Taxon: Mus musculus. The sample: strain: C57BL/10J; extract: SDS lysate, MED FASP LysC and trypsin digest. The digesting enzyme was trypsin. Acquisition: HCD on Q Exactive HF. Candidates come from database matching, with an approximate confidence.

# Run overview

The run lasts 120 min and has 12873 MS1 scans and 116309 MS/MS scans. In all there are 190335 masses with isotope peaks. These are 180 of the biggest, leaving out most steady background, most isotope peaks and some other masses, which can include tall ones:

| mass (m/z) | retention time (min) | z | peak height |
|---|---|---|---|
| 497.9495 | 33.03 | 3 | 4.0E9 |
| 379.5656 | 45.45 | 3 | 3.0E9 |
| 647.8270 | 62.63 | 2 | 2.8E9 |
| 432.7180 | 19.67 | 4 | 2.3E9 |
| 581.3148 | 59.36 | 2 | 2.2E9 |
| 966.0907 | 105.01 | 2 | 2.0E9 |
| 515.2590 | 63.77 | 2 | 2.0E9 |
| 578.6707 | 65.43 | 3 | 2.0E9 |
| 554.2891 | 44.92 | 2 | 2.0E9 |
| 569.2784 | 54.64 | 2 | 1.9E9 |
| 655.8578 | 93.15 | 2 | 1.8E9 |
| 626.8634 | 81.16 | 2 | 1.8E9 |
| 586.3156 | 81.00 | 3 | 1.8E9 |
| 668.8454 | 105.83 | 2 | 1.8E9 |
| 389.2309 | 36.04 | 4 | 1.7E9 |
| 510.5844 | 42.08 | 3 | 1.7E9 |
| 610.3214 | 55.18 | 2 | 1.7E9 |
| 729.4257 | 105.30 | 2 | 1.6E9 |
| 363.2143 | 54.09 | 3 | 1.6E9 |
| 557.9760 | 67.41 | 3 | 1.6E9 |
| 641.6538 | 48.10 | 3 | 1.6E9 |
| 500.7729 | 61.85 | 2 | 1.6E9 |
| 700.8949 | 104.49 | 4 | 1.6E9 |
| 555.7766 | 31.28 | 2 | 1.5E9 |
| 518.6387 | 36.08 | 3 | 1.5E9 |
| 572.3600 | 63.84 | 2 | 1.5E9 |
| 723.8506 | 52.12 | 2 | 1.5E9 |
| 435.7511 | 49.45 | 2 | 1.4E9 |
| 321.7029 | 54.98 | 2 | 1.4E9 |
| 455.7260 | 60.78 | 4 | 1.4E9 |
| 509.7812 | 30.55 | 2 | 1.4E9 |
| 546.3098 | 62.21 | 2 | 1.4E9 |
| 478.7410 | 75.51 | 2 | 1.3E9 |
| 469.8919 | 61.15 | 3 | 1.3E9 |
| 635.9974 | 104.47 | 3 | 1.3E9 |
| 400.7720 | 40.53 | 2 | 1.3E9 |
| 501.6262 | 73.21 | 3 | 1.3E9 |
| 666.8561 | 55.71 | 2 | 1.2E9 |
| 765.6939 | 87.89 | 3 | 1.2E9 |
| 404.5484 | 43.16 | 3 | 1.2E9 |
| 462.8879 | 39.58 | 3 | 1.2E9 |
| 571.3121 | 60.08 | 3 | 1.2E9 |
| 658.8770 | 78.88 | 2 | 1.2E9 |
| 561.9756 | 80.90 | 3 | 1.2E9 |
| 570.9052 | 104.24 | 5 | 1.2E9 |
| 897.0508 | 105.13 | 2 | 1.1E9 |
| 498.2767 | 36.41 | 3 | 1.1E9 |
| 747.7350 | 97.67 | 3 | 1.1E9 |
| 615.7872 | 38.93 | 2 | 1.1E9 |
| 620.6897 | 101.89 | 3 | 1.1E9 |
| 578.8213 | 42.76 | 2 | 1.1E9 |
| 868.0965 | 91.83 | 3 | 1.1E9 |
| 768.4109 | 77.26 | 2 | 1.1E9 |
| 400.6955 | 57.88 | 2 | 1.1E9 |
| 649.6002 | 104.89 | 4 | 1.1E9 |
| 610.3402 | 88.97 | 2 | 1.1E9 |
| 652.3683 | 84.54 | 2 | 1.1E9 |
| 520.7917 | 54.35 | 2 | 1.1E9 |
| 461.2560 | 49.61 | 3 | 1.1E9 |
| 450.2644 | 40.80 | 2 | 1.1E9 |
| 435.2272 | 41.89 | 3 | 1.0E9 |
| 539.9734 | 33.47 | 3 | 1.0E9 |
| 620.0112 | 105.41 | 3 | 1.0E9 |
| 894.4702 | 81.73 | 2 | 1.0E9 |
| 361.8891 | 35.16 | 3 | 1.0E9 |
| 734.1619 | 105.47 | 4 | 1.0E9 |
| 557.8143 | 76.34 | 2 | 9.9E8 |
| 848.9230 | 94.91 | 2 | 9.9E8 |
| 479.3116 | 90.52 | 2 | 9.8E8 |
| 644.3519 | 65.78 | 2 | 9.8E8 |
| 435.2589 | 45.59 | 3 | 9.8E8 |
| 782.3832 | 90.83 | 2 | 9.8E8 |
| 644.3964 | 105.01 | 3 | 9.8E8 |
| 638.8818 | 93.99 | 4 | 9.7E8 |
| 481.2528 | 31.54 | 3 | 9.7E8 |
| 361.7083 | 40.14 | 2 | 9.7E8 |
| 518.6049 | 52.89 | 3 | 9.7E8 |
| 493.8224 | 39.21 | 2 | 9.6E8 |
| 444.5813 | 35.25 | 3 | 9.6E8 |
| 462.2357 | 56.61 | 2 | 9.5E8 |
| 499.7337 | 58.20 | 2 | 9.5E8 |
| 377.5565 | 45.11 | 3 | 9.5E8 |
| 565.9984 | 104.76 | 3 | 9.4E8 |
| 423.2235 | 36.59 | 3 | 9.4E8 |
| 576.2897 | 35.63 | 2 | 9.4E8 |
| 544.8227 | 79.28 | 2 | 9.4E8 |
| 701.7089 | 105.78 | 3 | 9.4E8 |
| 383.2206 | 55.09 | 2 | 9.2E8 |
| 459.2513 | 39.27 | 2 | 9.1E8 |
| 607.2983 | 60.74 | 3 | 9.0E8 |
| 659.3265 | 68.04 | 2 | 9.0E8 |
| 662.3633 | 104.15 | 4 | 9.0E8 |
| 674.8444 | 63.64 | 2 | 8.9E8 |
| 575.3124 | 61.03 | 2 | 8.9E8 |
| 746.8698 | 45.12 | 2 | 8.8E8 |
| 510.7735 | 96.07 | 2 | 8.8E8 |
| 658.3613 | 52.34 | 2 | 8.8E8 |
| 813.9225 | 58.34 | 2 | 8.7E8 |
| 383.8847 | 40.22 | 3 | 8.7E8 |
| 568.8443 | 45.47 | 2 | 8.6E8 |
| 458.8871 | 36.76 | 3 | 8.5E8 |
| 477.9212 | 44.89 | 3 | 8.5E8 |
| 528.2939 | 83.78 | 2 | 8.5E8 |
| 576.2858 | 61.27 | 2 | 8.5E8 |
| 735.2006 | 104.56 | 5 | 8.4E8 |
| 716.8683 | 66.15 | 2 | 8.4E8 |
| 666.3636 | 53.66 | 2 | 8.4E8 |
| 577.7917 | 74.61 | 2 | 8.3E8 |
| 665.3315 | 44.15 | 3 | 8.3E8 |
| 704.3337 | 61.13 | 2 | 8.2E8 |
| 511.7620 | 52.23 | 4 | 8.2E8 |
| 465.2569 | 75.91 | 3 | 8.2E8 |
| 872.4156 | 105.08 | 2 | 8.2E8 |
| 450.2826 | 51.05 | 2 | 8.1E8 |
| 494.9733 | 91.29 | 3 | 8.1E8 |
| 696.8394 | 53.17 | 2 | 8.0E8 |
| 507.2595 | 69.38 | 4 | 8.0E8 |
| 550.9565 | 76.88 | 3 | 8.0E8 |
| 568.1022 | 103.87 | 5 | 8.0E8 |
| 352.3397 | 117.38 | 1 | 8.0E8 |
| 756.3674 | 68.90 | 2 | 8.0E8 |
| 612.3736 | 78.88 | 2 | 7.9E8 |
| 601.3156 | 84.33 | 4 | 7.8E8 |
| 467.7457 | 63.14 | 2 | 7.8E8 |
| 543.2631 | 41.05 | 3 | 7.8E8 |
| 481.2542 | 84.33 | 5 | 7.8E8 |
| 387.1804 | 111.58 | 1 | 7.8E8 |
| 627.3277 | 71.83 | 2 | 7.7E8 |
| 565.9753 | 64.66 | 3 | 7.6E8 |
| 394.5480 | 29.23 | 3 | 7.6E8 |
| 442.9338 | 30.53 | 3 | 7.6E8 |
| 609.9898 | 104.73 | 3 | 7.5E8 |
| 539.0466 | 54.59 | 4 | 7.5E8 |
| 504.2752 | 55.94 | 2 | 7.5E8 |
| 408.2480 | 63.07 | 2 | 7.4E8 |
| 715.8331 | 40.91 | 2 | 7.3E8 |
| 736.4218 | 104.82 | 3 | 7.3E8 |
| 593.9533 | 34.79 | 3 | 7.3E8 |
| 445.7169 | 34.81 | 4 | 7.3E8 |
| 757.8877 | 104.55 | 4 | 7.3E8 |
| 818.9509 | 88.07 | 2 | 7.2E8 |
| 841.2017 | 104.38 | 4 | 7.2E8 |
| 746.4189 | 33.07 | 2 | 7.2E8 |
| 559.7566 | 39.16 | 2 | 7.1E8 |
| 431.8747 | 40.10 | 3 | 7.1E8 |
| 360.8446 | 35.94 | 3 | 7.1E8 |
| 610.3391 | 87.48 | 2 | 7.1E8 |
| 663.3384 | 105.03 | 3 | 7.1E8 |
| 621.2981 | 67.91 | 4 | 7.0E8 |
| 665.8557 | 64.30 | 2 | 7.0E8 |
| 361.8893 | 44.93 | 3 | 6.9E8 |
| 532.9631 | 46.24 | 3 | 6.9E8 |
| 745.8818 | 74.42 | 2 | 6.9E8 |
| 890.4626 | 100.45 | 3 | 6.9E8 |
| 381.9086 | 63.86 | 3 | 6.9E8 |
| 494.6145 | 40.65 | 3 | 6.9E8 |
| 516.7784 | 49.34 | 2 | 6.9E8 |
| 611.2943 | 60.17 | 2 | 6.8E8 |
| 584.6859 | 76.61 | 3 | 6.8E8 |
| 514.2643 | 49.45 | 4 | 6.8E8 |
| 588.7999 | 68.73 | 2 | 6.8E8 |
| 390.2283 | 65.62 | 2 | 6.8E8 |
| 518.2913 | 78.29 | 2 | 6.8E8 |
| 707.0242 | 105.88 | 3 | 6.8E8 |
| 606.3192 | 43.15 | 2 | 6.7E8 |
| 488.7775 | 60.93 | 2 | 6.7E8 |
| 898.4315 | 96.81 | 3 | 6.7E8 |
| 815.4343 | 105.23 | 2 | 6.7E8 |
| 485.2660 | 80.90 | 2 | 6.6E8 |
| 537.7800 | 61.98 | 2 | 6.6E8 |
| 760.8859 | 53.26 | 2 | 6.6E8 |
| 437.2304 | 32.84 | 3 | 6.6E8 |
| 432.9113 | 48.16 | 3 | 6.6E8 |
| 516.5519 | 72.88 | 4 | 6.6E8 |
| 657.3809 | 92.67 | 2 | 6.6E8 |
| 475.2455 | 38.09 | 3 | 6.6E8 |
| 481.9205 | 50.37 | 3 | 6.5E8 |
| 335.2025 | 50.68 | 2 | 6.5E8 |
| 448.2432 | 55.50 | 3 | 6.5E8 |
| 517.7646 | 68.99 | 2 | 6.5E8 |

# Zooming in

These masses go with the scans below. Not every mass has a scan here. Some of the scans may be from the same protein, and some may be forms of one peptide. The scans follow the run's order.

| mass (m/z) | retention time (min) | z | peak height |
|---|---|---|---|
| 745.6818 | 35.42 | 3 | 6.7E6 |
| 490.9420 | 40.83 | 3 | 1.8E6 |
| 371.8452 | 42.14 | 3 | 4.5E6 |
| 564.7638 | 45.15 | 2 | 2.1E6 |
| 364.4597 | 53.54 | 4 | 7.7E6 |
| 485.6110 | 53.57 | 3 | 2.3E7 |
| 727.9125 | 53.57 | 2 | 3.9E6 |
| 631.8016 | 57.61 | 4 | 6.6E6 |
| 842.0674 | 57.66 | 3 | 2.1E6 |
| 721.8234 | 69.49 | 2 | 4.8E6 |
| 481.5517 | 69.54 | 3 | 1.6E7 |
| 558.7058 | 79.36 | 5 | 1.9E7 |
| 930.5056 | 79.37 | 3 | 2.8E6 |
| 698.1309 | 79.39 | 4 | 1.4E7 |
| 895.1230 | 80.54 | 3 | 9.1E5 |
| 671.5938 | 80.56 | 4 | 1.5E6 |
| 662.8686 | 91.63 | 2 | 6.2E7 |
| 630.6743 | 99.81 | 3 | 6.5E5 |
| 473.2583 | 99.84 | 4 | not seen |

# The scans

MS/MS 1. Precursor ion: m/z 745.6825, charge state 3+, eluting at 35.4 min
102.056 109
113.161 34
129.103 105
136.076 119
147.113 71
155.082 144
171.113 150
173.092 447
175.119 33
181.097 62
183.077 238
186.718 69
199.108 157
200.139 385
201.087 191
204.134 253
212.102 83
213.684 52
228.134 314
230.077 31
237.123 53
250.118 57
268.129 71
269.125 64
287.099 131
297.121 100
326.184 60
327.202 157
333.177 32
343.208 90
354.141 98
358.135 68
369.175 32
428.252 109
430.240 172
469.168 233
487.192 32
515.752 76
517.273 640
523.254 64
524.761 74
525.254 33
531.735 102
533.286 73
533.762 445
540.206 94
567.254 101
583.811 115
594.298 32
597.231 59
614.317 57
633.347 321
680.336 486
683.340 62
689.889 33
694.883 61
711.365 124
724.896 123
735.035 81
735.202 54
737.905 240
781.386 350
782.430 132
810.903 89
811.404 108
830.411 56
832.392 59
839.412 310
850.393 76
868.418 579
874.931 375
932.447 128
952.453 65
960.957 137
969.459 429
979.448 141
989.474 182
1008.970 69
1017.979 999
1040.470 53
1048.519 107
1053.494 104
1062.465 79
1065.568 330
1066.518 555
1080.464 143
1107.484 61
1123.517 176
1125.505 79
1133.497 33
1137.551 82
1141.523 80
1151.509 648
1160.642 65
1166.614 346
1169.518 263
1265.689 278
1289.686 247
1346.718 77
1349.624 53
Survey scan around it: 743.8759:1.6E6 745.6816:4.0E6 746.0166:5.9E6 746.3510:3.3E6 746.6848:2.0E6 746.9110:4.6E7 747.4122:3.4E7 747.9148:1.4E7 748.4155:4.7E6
Fragment ions: y1+ +R = 175.119 | y3+ +PA = 343.208 | y4+ +S = 430.240 | y5+ +S = 517.273 | y6+ +Y = 680.336 | y7+ +T = 781.386 | y8+ +S = 868.418 | y9+ +T = 969.459 | y10+ +P = 1066.518 | y10++ = 533.762 | y11+ +A = 1137.551 | y15++ = 810.903 | y16++ +G = 839.412 | y17++ +A = 874.931 | y18++ +D = 932.447 | y19++ +G = 960.957 | y20++ +G = 989.474 | y21++ +G = 1017.979 | y22++ +A = 1053.494 | b2+ +EA = 201.087 | b13+ = 1169.518 | y3-NH3+ = 326.184 | y10-H2O++ = 524.761 | y10-NH3++ = 525.254 | y16-H2O++ = 830.411 | y21-H2O++ = 1008.970 | b2-H2O+ = 183.077 | b4-H2O+ = 297.121 | b5-H2O+ = 354.141 | b6-H2O+ = 469.168 | b7-H2O+ = 540.206 | b8-H2O+ = 597.231 | b12-H2O+ = 1080.464 | b13-H2O+ = 1151.509 | a1+ = 102.056 | a2+ = 173.092 | a13+ = 1141.523 | GP internal = 155.082 | PT-CO internal = 171.113 | PT-H2O internal = 181.097 | PT internal = 199.108 | GGD internal = 230.077 | GGGD internal = 287.099 | Y immonium = 136.076 | y15++ isotope = 811.404
Top candidate: EAGGGDAGPRETAPTSTYSSPAR
Match confidence: near certain

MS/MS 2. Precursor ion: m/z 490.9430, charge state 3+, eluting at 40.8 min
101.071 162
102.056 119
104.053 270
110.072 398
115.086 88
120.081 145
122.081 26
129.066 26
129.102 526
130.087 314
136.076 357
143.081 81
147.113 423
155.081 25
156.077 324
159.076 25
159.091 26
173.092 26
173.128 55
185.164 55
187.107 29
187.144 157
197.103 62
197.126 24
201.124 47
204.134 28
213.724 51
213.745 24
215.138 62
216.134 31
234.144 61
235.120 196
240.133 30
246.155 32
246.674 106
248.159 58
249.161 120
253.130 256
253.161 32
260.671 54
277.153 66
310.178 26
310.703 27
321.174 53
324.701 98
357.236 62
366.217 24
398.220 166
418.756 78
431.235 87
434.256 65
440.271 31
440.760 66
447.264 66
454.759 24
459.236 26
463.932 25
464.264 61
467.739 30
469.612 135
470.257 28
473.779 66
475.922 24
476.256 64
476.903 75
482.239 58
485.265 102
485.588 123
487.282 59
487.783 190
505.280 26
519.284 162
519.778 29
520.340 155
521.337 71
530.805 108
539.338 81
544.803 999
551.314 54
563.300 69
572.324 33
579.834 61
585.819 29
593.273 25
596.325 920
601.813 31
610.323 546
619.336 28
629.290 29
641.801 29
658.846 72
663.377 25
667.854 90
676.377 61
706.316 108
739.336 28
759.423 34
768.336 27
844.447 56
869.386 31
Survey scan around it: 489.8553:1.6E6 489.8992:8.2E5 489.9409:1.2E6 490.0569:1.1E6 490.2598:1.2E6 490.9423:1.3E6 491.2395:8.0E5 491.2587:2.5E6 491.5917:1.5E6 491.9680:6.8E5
Fragment ions: y1+ +K = 147.113 | y2+ +S = 234.144 | y3+ +S = 321.174 | y4+ +L = 434.256 | y5+ +E = 563.300 | y6+ +I = 676.377 | b4+ = 520.340 | b4++ = 260.671 | b5++ +Q = 324.701 | b6++ +M(+15.99) = 398.220 | b7++ +I = 454.759 | b8++ +E = 519.284 | b10++ +LS = 619.336 | y1-H2O+ = 129.102 | y1-NH3+ = 130.087 | y2-H2O+ = 216.134 | y7-CH4SO+ = 759.423 | y8-NH3++ = 467.739 | b2-NH3+ = 253.161 | b10-H2O++ = 610.323 | precursor-NH3+++ = 485.265 | Q immonium = 101.071 | E immonium = 102.056 | M immonium = 104.053 | H immonium = 110.072
Top candidate: LRLHQM(+15.99)IELSSK
Match confidence: near certain

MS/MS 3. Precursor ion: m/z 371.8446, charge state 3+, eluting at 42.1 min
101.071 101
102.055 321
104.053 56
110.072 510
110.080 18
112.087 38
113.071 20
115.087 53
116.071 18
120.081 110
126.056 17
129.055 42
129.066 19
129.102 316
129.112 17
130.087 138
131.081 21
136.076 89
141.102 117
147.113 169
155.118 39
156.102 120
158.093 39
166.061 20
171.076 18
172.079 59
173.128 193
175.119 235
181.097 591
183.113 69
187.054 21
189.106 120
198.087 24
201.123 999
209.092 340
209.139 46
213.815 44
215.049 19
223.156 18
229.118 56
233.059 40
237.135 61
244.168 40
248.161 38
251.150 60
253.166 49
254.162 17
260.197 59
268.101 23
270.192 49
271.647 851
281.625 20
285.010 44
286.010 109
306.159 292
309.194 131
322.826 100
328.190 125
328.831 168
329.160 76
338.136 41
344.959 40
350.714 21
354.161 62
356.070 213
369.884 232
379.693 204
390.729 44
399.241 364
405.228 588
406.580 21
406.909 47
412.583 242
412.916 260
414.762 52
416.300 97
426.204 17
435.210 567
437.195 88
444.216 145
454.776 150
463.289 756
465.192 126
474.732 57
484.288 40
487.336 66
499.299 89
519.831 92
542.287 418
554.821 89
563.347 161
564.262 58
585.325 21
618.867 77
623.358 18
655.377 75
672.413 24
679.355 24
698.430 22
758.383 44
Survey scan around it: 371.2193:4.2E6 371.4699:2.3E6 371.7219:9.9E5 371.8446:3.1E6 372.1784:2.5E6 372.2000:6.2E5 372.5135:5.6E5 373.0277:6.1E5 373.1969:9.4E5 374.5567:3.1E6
Fragment ions: y1+ +R = 175.119 | y2+ +M = 306.159 | y3+ +V = 405.228 | y4+ +H = 542.287 | y4++ = 271.647 | y5+ +I = 655.377 | y5++ = 328.190 | y6+ +C = 758.383 | y6++ = 379.693 | y7++ +E = 444.216 | y8+++ +P = 328.831 | y1-NH3+ = 158.093 | y7-H2O++ = 435.210 | b2-H2O+ = 209.092 | b3-H2O+ = 338.136 | a1+ = 102.055 | CIH internal = 354.161 | M immonium = 104.053 | H immonium = 110.072 | R-NH3 immonium = 112.087 | R immonium = 129.112
Top candidate: EPECIHVMR
Match confidence: near certain

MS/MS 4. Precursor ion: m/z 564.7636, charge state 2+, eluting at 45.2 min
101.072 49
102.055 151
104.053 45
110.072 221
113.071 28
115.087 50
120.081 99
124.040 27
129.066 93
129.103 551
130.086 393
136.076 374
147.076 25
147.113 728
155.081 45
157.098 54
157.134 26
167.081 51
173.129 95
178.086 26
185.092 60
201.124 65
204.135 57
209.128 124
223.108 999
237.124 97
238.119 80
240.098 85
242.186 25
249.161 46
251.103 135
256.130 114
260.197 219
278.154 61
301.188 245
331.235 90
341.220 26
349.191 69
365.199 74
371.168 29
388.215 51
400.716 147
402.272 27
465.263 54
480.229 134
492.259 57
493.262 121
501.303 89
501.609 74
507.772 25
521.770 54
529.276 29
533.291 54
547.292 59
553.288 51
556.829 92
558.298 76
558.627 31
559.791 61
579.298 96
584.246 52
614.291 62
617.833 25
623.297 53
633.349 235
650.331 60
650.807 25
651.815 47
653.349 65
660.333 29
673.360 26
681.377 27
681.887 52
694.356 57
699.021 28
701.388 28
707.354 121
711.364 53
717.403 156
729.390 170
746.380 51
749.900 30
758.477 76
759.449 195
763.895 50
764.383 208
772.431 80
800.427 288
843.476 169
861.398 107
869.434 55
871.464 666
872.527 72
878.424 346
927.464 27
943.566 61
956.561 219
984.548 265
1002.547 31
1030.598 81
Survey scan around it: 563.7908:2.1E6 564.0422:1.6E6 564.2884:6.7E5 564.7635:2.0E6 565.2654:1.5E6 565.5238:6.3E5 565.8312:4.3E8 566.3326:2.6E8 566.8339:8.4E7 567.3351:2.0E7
Fragment ions: y1+ +K = 147.113 | y2+ +M = 278.154 | y3+ +A = 349.191 | y4+ +M = 480.229 | y5+ +V = 579.298 | y6+ +A = 650.331 | y7+ +G = 707.354 | y8+ +G = 764.383 | y9+ +N = 878.424 | b2+ +SY = 251.103 | y1-H2O+ = 129.103 | y1-NH3+ = 130.086 | y9-NH3+ = 861.398 | a2+ = 223.108 | M immonium = 104.053 | Y immonium = 136.076
Top candidate: SYNGGAVMAMK
Match confidence: near certain

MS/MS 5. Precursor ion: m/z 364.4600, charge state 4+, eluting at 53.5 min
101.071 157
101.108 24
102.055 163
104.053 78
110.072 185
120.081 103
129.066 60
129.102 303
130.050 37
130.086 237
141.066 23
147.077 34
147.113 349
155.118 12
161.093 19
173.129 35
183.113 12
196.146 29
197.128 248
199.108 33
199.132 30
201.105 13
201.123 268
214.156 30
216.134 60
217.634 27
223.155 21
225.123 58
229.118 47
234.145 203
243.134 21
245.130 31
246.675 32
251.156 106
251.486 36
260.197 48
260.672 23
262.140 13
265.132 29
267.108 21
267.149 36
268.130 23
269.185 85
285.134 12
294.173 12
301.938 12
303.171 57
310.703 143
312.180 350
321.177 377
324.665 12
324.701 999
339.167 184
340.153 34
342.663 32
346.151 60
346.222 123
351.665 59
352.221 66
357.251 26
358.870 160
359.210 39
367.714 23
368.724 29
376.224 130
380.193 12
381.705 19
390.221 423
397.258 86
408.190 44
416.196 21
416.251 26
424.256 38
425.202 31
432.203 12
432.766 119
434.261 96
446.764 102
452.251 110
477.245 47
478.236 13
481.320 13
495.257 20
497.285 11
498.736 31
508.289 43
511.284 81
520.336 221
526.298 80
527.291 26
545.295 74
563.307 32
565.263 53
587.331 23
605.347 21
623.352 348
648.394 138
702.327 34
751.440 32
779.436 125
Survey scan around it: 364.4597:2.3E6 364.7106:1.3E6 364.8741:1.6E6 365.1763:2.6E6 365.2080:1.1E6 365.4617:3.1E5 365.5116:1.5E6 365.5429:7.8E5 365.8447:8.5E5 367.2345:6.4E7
Against scan 2, this peptide measures about 16.00 Da lighter. The peaks in common include that scan's b4+, b4++, b5++, y1+, y2+, y3+, y4+ and y5+. Moved by the same mass, divided by the ion's charge: that scan's b6++ to 390.221, b7++ to 446.764, b8++ to 511.284.
Fragment ions: y1+ +K = 147.113 | y2+ +S = 234.145 | y3+ +S = 321.177 | y3++ = 161.093 | y4+ +L = 434.261 | y4++ = 217.634 | y5+ +E = 563.307 | b4+ = 520.336 | b4++ = 260.672 | b5+ +Q = 648.394 | b5++ = 324.701 | b6+ +M = 779.436 | b6++ = 390.221 | b7++ +I = 446.764 | b8++ +E = 511.284 | y1-H2O+ = 129.102 | y1-NH3+ = 130.086 | y2-H2O+ = 216.134 | y4-H2O+ = 416.251 | y5-H2O+ = 545.295 | b6-NH3++ = 381.705 | a6+ = 751.440 | LS-CO internal = 173.129 | LS-H2O internal = 183.113 | LS internal = 201.123 | IE-H2O internal = 225.123 | IE internal = 243.134 | MI internal = 245.130 | Q immonium = 101.071 | K immonium = 101.108 | E immonium = 102.055 | M immonium = 104.053 | H immonium = 110.072
Top candidate: LRLHQMIELSSK
Match confidence: near certain

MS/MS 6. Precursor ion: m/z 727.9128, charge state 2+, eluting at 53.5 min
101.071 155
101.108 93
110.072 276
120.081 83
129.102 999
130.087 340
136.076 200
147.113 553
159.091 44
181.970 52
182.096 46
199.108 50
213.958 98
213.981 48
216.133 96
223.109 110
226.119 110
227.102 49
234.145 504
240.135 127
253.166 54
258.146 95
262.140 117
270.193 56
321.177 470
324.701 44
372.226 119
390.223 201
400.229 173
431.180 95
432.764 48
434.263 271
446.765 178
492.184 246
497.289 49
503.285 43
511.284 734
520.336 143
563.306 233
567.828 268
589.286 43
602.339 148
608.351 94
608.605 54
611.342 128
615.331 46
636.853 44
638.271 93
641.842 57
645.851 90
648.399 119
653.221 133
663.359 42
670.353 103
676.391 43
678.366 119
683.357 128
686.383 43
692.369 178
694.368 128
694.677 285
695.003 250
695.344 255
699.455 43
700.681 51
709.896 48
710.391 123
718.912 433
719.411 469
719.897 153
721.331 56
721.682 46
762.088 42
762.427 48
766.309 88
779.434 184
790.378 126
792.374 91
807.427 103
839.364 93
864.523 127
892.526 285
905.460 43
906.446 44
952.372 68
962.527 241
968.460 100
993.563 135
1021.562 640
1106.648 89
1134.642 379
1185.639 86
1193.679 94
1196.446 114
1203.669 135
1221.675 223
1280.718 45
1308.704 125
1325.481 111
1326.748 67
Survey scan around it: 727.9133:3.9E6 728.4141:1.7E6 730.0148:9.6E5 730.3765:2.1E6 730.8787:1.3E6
The same neutral mass as scan 5, at another charge and at about the same time. Shared peaks include scan 5's b6++, b7++, b8++, y1+, y2+, y3+, y4+ and y5+.
Fragment ions: y1+ +K = 147.113 | y2+ +S = 234.145 | y3+ +S = 321.177 | y4+ +L = 434.263 | y5+ +E = 563.306 | y6+ +I = 676.391 | y7+ +M = 807.427 | y10+ +LHQ = 1185.639 | b2+ +LR = 270.193 | b4+ +LH = 520.336 | b5+ +Q = 648.399 | b6+ +M = 779.434 | b6++ = 390.223 | b7+ +I = 892.526 | b7++ = 446.765 | b8+ +E = 1021.562 | b8++ = 511.284 | b9+ +L = 1134.642 | b9++ = 567.828 | b10+ +S = 1221.675 | b10++ = 611.342 | b11+ +S = 1308.704 | y1-H2O+ = 129.102 | y1-NH3+ = 130.087 | y2-H2O+ = 216.133 | b2-NH3+ = 253.166 | b10-H2O+ = 1203.669 | b10-H2O++ = 602.339 | b11-H2O++ = 645.851 | a7+ = 864.523 | a8+ = 993.563 | a9+ = 1106.648 | a10+ = 1193.679 | a11+ = 1280.718 | precursor-H2O++ = 718.912 | precursor-NH3++ = 719.411 | Q immonium = 101.071 | K immonium = 101.108 | H immonium = 110.072
Top candidate: LRLHQMIELSSK
Match confidence: near certain

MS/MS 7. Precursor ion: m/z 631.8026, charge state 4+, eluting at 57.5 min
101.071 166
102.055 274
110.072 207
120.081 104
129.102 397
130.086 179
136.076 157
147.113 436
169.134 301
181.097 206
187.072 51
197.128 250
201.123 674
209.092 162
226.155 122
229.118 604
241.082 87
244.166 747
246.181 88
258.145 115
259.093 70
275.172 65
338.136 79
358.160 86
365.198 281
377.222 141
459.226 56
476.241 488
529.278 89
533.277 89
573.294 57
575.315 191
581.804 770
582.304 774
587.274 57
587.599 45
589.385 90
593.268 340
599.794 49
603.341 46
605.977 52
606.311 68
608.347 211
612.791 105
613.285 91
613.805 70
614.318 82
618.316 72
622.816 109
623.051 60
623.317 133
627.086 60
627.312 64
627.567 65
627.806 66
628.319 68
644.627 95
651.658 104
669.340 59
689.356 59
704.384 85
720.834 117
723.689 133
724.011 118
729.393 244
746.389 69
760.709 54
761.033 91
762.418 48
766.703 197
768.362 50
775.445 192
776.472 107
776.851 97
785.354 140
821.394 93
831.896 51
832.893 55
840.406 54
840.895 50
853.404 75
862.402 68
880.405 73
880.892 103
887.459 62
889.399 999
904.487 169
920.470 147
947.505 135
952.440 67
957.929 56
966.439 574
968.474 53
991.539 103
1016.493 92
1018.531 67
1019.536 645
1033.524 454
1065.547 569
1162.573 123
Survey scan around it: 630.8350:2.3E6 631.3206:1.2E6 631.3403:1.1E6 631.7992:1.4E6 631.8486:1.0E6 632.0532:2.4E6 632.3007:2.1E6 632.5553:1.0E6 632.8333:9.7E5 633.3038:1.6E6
Fragment ions: y1+ +K = 147.113 | y2+ +Q = 275.172 | y4+ +SN = 476.241 | y5+ +V = 575.315 | y7+ +PG = 729.393 | y7++ = 365.198 | y16+++ = 605.977 | y17+++ +H = 651.658 | y18++ +I = 1033.524 | y18+++ = 689.356 | y19+++ +C = 723.689 | y20+++ +E = 766.703 | b14++ = 840.895 | y1-H2O+ = 129.102 | y1-NH3+ = 130.086 | y2-NH3+ = 258.145 | y4-NH3+ = 459.226 | y17-NH3++ = 968.474 | b2-H2O+ = 209.092 | b3-H2O+ = 338.136 | b14-H2O++ = 831.896 | b15-H2O++ = 889.399 | b17-H2O++ = 966.439 | a1+ = 102.055 | Q immonium = 101.071 | H immonium = 110.072 | y16+++ isotope = 606.311
Top candidate: EPECIHVMRRWEGGDPGVSNQK
Match confidence: near certain

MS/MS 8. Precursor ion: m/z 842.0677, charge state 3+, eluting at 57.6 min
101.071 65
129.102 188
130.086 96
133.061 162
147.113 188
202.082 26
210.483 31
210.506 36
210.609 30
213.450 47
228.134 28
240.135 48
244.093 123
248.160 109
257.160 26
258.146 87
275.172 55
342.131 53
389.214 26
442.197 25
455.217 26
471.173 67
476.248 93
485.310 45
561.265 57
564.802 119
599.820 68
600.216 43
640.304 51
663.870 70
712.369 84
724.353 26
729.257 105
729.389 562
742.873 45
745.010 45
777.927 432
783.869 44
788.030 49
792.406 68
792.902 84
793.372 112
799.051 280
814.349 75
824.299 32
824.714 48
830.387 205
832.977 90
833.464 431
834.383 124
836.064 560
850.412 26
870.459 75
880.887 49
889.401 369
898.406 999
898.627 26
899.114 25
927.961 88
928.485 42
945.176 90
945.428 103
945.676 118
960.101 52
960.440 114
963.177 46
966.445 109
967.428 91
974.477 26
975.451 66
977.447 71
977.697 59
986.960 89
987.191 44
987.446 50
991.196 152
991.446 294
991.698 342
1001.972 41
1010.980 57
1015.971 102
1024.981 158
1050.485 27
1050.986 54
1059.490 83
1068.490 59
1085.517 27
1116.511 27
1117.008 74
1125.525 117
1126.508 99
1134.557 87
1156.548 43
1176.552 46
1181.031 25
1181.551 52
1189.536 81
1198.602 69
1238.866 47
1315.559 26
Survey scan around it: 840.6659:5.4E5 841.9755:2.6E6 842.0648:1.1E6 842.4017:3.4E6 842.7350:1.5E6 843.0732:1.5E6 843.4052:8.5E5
The same neutral mass as scan 7, in a different charge state and at about the same time. Recurring here: scan 7's y1+, y2+, y4+ and y7+.
Fragment ions: y1+ +K = 147.113 | y2+ +Q = 275.172 | y3+ +N = 389.214 | y4+ +S = 476.248 | y7+ +PGV = 729.389 | y21+++ = 799.051 | b12++ = 783.869 | b15++ +GGD = 898.406 | b17++ +PG = 975.451 | b18++ +V = 1024.981 | b19++ +S = 1068.490 | b20++ +N = 1125.525 | b21++ +Q = 1189.536 | y1-H2O+ = 129.102 | y1-NH3+ = 130.086 | y2-H2O+ = 257.160 | y2-NH3+ = 258.146 | y7-NH3+ = 712.369 | y15-NH3++ = 850.412 | b15-H2O++ = 889.401 | b17-H2O++ = 966.445 | b18-H2O++ = 1015.971 | b19-H2O++ = 1059.490 | b20-H2O++ = 1116.511 | b20-NH3++ = 1117.008 | b21-NH3++ = 1181.031 | precursor-H2O+++ = 836.064 | EGG internal = 244.093 | Q immonium = 101.071
Top candidate: EPECIHVMRRWEGGDPGVSNQK
Match confidence: very likely

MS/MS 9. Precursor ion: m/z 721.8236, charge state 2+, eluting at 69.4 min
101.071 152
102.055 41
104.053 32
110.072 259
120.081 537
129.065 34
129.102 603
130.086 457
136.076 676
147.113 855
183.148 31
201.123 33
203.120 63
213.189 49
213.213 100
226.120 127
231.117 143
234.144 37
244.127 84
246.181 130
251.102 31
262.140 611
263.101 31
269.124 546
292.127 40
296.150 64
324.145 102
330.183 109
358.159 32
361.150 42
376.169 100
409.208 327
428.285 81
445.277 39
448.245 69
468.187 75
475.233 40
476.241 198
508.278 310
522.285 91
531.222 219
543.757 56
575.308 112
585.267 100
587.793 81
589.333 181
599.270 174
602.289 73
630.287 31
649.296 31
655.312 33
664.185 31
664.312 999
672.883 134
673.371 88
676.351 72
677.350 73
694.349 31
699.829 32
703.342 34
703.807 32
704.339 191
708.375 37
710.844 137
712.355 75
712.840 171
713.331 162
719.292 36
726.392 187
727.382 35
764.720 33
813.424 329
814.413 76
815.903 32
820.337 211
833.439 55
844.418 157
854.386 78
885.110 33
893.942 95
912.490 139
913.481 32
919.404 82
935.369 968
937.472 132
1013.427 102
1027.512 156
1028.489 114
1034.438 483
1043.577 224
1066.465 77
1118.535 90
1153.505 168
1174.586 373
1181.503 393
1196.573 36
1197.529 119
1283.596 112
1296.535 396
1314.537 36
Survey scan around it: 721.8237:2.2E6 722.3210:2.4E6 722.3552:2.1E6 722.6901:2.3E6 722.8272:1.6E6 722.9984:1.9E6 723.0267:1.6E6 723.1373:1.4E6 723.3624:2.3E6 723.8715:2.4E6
Fragment ions: y1+ +K = 147.113 | y2+ +D = 262.140 | y3+ +F = 409.208 | y4+ +V = 508.278 | y8+ = 1013.427 | y9++ +R = 585.267 | y11++ +GT = 664.312 | b6+ = 719.292 | b7+ +T = 820.337 | b8+ +D = 935.369 | b8++ = 468.187 | b9+ +V = 1034.438 | b10+ +F = 1181.503 | b11+ +D = 1296.535 | y1-H2O+ = 129.102 | y1-NH3+ = 130.086 | y2-H2O+ = 244.127 | y11-H2O++ = 655.312 | a10+ = 1153.505 | FD internal = 263.101 | F immonium = 120.081
Top candidate: DGTRWCTDVFDK
Match confidence: near certain

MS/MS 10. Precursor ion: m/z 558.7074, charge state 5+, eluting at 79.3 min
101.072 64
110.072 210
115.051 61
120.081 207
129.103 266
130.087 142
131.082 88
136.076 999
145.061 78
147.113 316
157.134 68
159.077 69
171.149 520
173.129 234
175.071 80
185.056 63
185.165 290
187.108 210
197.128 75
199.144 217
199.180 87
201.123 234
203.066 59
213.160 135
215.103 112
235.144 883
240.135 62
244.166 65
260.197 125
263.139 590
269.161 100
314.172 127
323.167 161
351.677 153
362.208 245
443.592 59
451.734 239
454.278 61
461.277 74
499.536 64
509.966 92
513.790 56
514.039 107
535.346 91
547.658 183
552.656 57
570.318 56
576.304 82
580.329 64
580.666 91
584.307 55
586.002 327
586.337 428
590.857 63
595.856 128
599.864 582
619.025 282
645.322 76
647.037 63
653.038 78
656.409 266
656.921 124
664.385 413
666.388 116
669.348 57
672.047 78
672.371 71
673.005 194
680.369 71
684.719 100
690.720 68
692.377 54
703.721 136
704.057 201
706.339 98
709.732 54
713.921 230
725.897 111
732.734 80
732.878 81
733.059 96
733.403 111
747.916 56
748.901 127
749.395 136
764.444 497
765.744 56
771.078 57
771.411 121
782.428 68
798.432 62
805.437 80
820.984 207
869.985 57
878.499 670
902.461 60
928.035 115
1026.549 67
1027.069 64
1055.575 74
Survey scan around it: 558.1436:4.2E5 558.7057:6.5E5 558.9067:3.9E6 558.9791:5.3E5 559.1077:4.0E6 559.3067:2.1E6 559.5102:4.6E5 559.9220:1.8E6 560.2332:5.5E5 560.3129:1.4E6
Fragment ions: y1+ +K = 147.113 | y2+ +L = 260.197 | y4+ +GH = 454.278 | y6+ +PE = 680.369 | y10++ = 595.856 | y11++ +H = 664.385 | y12++ +V = 713.921 | y13++ +T = 764.444 | y13+++ = 509.966 | y14++ +L = 820.984 | y14+++ = 547.658 | y15++ +D = 878.499 | y15+++ = 586.002 | y16++ +V = 928.035 | y16+++ = 619.025 | y19+++ +GGT = 690.720 | y20+++ +G = 709.732 | b2+ +YV = 263.139 | b3+ +V = 362.208 | b4+ +V = 461.277 | b5+ +D = 576.304 | b20++ = 1055.575 | b20+++ = 704.057 | b23+++ +PEG = 798.432 | y1-H2O+ = 129.103 | y1-NH3+ = 130.087 | y15-NH3++ = 869.985 | y19-NH3++ = 1027.069 | b6-H2O+ = 645.322 | a2+ = 235.144 | GG internal = 115.051 | GT-CO internal = 131.082 | SG internal = 145.061 | GT internal = 159.077 | VV-CO internal = 171.149 | TV-CO internal = 173.129 | DS-CO internal = 175.071 | DS-H2O internal = 185.056 | VD-CO internal = 187.108 | VV internal = 199.144 | TV internal = 201.123 | DS internal = 203.066 | VD internal = 215.103 | VVD internal = 314.172 | Q immonium = 101.072 | H immonium = 110.072 | Y immonium = 136.076 | y15+++ isotope = 586.337
Top candidate: YVVVDSGGGTVDLTVHQIRLPEGHLK
Match confidence: near certain

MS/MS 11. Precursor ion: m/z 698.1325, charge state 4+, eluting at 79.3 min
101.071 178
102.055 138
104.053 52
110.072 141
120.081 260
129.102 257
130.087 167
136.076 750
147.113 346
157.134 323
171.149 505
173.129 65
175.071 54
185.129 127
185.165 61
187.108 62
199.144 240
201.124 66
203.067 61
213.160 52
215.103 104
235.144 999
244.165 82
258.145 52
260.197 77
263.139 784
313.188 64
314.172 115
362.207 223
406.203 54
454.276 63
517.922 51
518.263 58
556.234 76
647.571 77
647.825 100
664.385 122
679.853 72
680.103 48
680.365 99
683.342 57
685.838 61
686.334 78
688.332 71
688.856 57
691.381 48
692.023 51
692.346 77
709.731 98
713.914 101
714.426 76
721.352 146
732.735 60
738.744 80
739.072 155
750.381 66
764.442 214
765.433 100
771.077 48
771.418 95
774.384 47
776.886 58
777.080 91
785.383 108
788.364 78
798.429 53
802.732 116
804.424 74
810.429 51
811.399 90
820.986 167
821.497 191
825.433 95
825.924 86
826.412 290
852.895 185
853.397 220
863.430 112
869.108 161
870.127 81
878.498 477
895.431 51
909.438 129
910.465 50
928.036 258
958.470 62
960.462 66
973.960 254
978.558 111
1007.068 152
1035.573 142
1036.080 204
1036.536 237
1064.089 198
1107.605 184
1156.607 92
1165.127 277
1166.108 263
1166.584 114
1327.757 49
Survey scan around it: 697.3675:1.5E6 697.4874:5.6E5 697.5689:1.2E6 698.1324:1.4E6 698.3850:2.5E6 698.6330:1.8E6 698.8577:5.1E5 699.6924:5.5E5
The same neutral mass as scan 10, at another charge and at about the same time. Recurring here: scan 10's y6+, y11++, y12++, y13++, y14++, y15++, y16++ and y20+++.
Fragment ions: y1+ +K = 147.113 | y2+ +L = 260.197 | y4+ +GH = 454.276 | y6+ +PE = 680.365 | y11+ = 1327.757 | y11++ = 664.385 | y12++ +V = 713.914 | y13++ +T = 764.442 | y14++ +L = 820.986 | y15++ +D = 878.498 | y16++ +V = 928.036 | y17++ +T = 978.558 | y18++ +G = 1007.068 | y19++ +G = 1035.573 | y20++ +G = 1064.089 | y20+++ = 709.731 | y21++ +S = 1107.605 | y21+++ = 738.744 | y22++ +D = 1165.127 | y22+++ = 777.080 | b2+ +YV = 263.139 | b3+ +V = 362.207 | b23+++ = 798.429 | y1-H2O+ = 129.102 | y1-NH3+ = 130.087 | y22-NH3++ = 1156.607 | a2+ = 235.144 | VV-CO internal = 171.149 | TV-CO internal = 173.129 | DS-CO internal = 175.071 | VD-CO internal = 187.108 | VV internal = 199.144 | TV internal = 201.124 | DS internal = 203.067 | VD internal = 215.103 | GTV internal = 258.145 | VVD internal = 314.172 | Q immonium = 101.071 | E immonium = 102.055 | H immonium = 110.072 | Y immonium = 136.076 | y21+++ isotope = 739.072 | y19++ isotope = 1036.080
Top candidate: YVVVDSGGGTVDLTVHQIRLPEGHLK
Match confidence: near certain

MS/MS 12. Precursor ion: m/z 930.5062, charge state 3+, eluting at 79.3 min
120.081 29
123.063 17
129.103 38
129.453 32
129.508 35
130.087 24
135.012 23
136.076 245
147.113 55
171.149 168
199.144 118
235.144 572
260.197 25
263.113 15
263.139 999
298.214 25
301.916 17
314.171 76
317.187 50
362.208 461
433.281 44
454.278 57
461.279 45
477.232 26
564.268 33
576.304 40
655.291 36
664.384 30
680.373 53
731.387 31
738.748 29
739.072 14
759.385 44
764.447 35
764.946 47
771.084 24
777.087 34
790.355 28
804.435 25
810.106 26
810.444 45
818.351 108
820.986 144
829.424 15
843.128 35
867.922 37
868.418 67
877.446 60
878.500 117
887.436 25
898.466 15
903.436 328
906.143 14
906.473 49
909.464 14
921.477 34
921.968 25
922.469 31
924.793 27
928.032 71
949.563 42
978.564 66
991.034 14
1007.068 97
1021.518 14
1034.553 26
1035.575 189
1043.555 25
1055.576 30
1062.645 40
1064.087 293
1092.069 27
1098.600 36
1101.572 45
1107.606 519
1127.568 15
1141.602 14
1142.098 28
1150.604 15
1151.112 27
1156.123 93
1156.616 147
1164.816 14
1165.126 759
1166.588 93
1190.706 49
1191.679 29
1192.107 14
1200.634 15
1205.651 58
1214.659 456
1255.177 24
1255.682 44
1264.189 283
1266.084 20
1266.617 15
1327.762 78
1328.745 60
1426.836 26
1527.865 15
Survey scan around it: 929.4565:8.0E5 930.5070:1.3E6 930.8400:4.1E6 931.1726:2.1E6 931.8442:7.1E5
Same neutral mass as scan 10, in a different charge state and at about the same time. Recurring here: that scan's y2+, y4+, y6+, y11++, y13++, y14++, y15++ and y16++.
Fragment ions: y1+ +K = 147.113 | y2+ +L = 260.197 | y4+ +GH = 454.278 | y6+ +PE = 680.373 | y8+ +RL = 949.563 | y9+ +I = 1062.645 | y10+ +Q = 1190.706 | y11+ +H = 1327.762 | y11++ = 664.384 | y12+ +V = 1426.836 | y13+ +T = 1527.865 | y13++ = 764.447 | y14++ +L = 820.986 | y15++ +D = 878.500 | y16++ +V = 928.032 | y17++ +T = 978.564 | y18++ +G = 1007.068 | y19++ +G = 1035.575 | y20++ +G = 1064.087 | y21++ +S = 1107.606 | y22++ +D = 1165.126 | y23++ +V = 1214.659 | y23+++ = 810.106 | y24++ +V = 1264.189 | y24+++ = 843.128 | b2+ +YV = 263.139 | b3+ +V = 362.208 | b4+ +V = 461.279 | b5+ +D = 576.304 | b20++ = 1055.576 | y1-H2O+ = 129.103 | y1-NH3+ = 130.087 | y21-H2O++ = 1098.600 | y22-H2O++ = 1156.123 | y22-NH3++ = 1156.616 | y23-H2O++ = 1205.651 | y24-H2O++ = 1255.177 | y24-NH3++ = 1255.682 | a2+ = 235.144 | a4+ = 433.281 | VV-CO internal = 171.149 | VV internal = 199.144 | VVV internal = 298.214 | VVD internal = 314.171 | Y immonium = 136.076 | y13++ isotope = 764.946 | y23+++ isotope = 810.444
Top candidate: YVVVDSGGGTVDLTVHQIRLPEGHLK
Match confidence: near certain

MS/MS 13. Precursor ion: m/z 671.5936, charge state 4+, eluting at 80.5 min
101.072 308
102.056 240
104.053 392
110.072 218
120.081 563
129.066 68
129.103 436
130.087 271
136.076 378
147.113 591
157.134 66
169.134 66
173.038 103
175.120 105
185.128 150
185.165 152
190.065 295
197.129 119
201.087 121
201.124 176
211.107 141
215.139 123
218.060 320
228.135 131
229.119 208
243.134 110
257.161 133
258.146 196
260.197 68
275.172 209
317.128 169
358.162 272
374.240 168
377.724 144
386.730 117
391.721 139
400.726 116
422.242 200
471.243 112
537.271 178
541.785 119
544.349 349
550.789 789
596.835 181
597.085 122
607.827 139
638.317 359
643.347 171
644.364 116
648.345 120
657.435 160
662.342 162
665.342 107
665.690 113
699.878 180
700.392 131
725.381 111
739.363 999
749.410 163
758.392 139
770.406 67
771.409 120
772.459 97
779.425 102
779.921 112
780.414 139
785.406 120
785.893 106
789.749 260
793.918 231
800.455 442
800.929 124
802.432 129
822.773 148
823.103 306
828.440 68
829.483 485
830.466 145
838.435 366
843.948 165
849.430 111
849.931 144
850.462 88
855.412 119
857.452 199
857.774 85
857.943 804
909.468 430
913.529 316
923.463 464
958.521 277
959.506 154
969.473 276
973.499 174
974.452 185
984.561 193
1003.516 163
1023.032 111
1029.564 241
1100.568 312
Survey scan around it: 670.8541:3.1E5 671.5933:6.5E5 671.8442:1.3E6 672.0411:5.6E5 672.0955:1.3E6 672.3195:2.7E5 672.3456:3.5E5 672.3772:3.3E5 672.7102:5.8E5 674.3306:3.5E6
Fragment ions: y1+ +K = 147.113 | y2+ +Q = 275.172 | y3+ +F = 422.242 | y4+ +D = 537.271 | y5+ +T = 638.317 | y6+ +T = 739.363 | y7+ +V = 838.435 | y8+ +M = 969.473 | y21+++ = 789.749 | y22+++ +V = 822.773 | b2+ +NC = 218.060 | b3+ +V = 317.128 | b14++ = 758.392 | b15++ +A = 793.918 | b16++ +Q = 857.943 | b17++ +M = 923.463 | y1-H2O+ = 129.103 | y1-NH3+ = 130.087 | y2-H2O+ = 257.161 | y2-NH3+ = 258.146 | b15-NH3++ = 785.406 | b16-NH3++ = 849.430 | a2+ = 190.065 | Q immonium = 101.072 | M immonium = 104.053 | F immonium = 120.081 | y22+++ isotope = 823.103 | b16-NH3++ isotope = 849.931
Top candidate: NCVAIAADRRFGIQAQMVTTDFQK
Match confidence: near certain

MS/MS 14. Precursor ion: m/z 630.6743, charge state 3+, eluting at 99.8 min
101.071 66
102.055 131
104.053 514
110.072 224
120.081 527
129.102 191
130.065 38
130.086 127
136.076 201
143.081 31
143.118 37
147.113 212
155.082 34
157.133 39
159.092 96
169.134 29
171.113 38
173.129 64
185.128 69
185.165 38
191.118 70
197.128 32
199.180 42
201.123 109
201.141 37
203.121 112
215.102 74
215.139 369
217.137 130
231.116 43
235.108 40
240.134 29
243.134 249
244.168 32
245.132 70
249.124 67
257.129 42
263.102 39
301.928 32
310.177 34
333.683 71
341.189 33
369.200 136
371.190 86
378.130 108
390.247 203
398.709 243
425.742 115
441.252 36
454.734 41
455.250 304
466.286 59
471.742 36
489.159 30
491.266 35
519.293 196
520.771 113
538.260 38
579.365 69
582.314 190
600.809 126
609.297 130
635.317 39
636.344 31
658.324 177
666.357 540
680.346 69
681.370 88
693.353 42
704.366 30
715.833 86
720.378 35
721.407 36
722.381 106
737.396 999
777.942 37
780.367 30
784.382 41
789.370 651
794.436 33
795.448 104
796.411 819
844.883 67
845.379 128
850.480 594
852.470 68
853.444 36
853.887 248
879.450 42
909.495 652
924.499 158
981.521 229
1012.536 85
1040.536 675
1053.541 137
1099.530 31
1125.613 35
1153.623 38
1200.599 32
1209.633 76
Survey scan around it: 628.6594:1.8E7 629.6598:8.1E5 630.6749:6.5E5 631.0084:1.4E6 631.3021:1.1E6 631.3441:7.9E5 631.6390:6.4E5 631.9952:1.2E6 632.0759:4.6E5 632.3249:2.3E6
Fragment ions: y1+ +K = 147.113 | y3+ +SR = 390.247 | y4+ +E = 519.293 | y5+ +F = 666.357 | y5++ = 333.683 | y6+ +A = 737.396 | y6++ = 369.200 | y7+ +I = 850.480 | y7++ = 425.742 | y8+ +M = 981.521 | y8++ = 491.266 | y10+ +DL = 1209.633 | b5+ = 582.314 | b7+ +VD = 796.411 | b7++ = 398.709 | b8+ +L = 909.495 | b8++ = 455.250 | b9+ +M = 1040.536 | b9++ = 520.771 | b10+ +I = 1153.623 | y1-H2O+ = 129.102 | y1-NH3+ = 130.086 | a9+ = 1012.536 | AA internal = 143.081 | IA-CO internal = 157.133 | IA internal = 185.128 | VD internal = 215.102 | LM-CO internal = 217.137 | PAA internal = 240.134 | LM internal = 245.132 | E immonium = 102.055 | M immonium = 104.053 | F immonium = 120.081 | W immonium = 159.092
Top candidate: RPAAWVDLMIAFESRK
Match confidence: near certain

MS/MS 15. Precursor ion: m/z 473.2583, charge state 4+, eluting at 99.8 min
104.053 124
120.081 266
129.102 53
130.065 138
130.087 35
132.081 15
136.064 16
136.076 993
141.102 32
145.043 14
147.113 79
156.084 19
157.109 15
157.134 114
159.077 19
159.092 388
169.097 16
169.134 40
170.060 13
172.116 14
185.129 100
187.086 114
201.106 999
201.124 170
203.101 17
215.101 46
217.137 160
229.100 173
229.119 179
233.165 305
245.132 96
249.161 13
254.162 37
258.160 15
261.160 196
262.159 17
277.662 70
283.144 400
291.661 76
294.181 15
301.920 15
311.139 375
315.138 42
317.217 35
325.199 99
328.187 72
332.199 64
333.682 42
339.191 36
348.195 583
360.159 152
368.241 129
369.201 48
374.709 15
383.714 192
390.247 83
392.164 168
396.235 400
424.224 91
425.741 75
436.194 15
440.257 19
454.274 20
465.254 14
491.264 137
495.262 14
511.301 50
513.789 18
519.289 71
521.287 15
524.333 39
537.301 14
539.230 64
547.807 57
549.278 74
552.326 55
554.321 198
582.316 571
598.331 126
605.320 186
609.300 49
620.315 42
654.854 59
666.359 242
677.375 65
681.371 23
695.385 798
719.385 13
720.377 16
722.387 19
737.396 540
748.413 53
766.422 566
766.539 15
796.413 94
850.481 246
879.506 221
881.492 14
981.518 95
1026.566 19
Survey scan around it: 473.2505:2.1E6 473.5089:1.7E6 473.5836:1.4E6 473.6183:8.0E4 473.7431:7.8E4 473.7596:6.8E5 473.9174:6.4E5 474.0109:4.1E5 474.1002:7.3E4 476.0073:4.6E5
The same neutral mass as scan 14, in a different charge state and at about the same time. Shared peaks include scan 14's y5+, y5++, y6+, y6++, y7+, y7++, y8+ and y8++.
Fragment ions: y1+ +K = 147.113 | y3+ +SR = 390.247 | y4+ +E = 519.289 | y5+ +F = 666.359 | y5++ = 333.682 | y6+ +A = 737.396 | y6++ = 369.201 | y7+ +I = 850.481 | y7++ = 425.741 | y8+ +M = 981.518 | y8++ = 491.264 | y9++ +L = 547.807 | y10++ +D = 605.320 | y11++ +V = 654.854 | b2+ +RP = 254.162 | b3+ +A = 325.199 | b4+ +A = 396.235 | b5+ +W = 582.316 | b5++ = 291.661 | b7+ +VD = 796.413 | y1-H2O+ = 129.102 | y1-NH3+ = 130.087 | y6-H2O+ = 719.385 | a4+ = 368.241 | a5+ = 554.321 | VDL internal = 328.187 | IAF internal = 332.199 | DLM internal = 360.159 | M immonium = 104.053 | F immonium = 120.081 | W immonium = 159.092
Top candidate: RPAAWVDLMIAFESRK
Match confidence: near certain

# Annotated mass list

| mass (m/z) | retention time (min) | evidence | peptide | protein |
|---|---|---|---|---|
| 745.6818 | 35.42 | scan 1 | EAGGGDAGPRETAPTSTYSSPAR | Hspa12a |
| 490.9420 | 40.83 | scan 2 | LRLHQM(+15.99)IELSSK | Hspa12a |
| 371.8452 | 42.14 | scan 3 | EPECIHVMR | Hspa12a |
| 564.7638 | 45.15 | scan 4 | SYNGGAVMAMK | Psmb3 |
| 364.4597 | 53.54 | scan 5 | LRLHQMIELSSK | Hspa12a |
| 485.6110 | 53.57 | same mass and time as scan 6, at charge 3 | LRLHQMIELSSK | Hspa12a |
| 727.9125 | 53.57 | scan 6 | LRLHQMIELSSK | Hspa12a |
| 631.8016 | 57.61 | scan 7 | EPECIHVMRRWEGGDPGVSNQK | Hspa12a |
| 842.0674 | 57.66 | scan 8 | EPECIHVMRRWEGGDPGVSNQK | Hspa12a |
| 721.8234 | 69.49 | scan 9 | DGTRWCTDVFDK | Hspa12a |
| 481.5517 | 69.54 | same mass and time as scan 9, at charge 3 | DGTRWCTDVFDK | Hspa12a |
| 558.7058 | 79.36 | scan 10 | YVVVDSGGGTVDLTVHQIRLPEGHLK | Hspa12a |
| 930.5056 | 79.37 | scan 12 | YVVVDSGGGTVDLTVHQIRLPEGHLK | Hspa12a |
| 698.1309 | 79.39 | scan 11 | YVVVDSGGGTVDLTVHQIRLPEGHLK | Hspa12a |
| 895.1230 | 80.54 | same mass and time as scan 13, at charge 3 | NCVAIAADRRFGIQAQMVTTDFQK | Psmb3 |
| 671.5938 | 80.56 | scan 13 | NCVAIAADRRFGIQAQMVTTDFQK | Psmb3 |
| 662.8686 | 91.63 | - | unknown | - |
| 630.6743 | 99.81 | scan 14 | RPAAWVDLMIAFESRK | Hspa12a |
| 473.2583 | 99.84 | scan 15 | RPAAWVDLMIAFESRK | Hspa12a |

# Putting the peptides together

- Scans 1, 2, 3, 5, 6, 7, 8, 9, 10, 11, 12, 14 and 15: 7 peptides of Heat shock 70 kDa protein 12A (Hspa12a, Q8K0U4). These scans cover residues 5-27, 77-98, 249-260, 311-336, 375-390 and 559-570 of its 675 residues.
- Scans 4 and 13: 2 peptides of Proteasome subunit beta type-3 (Psmb3, Q9R1P1). These scans cover residues 5-15 and 18-41 of its 205 residues.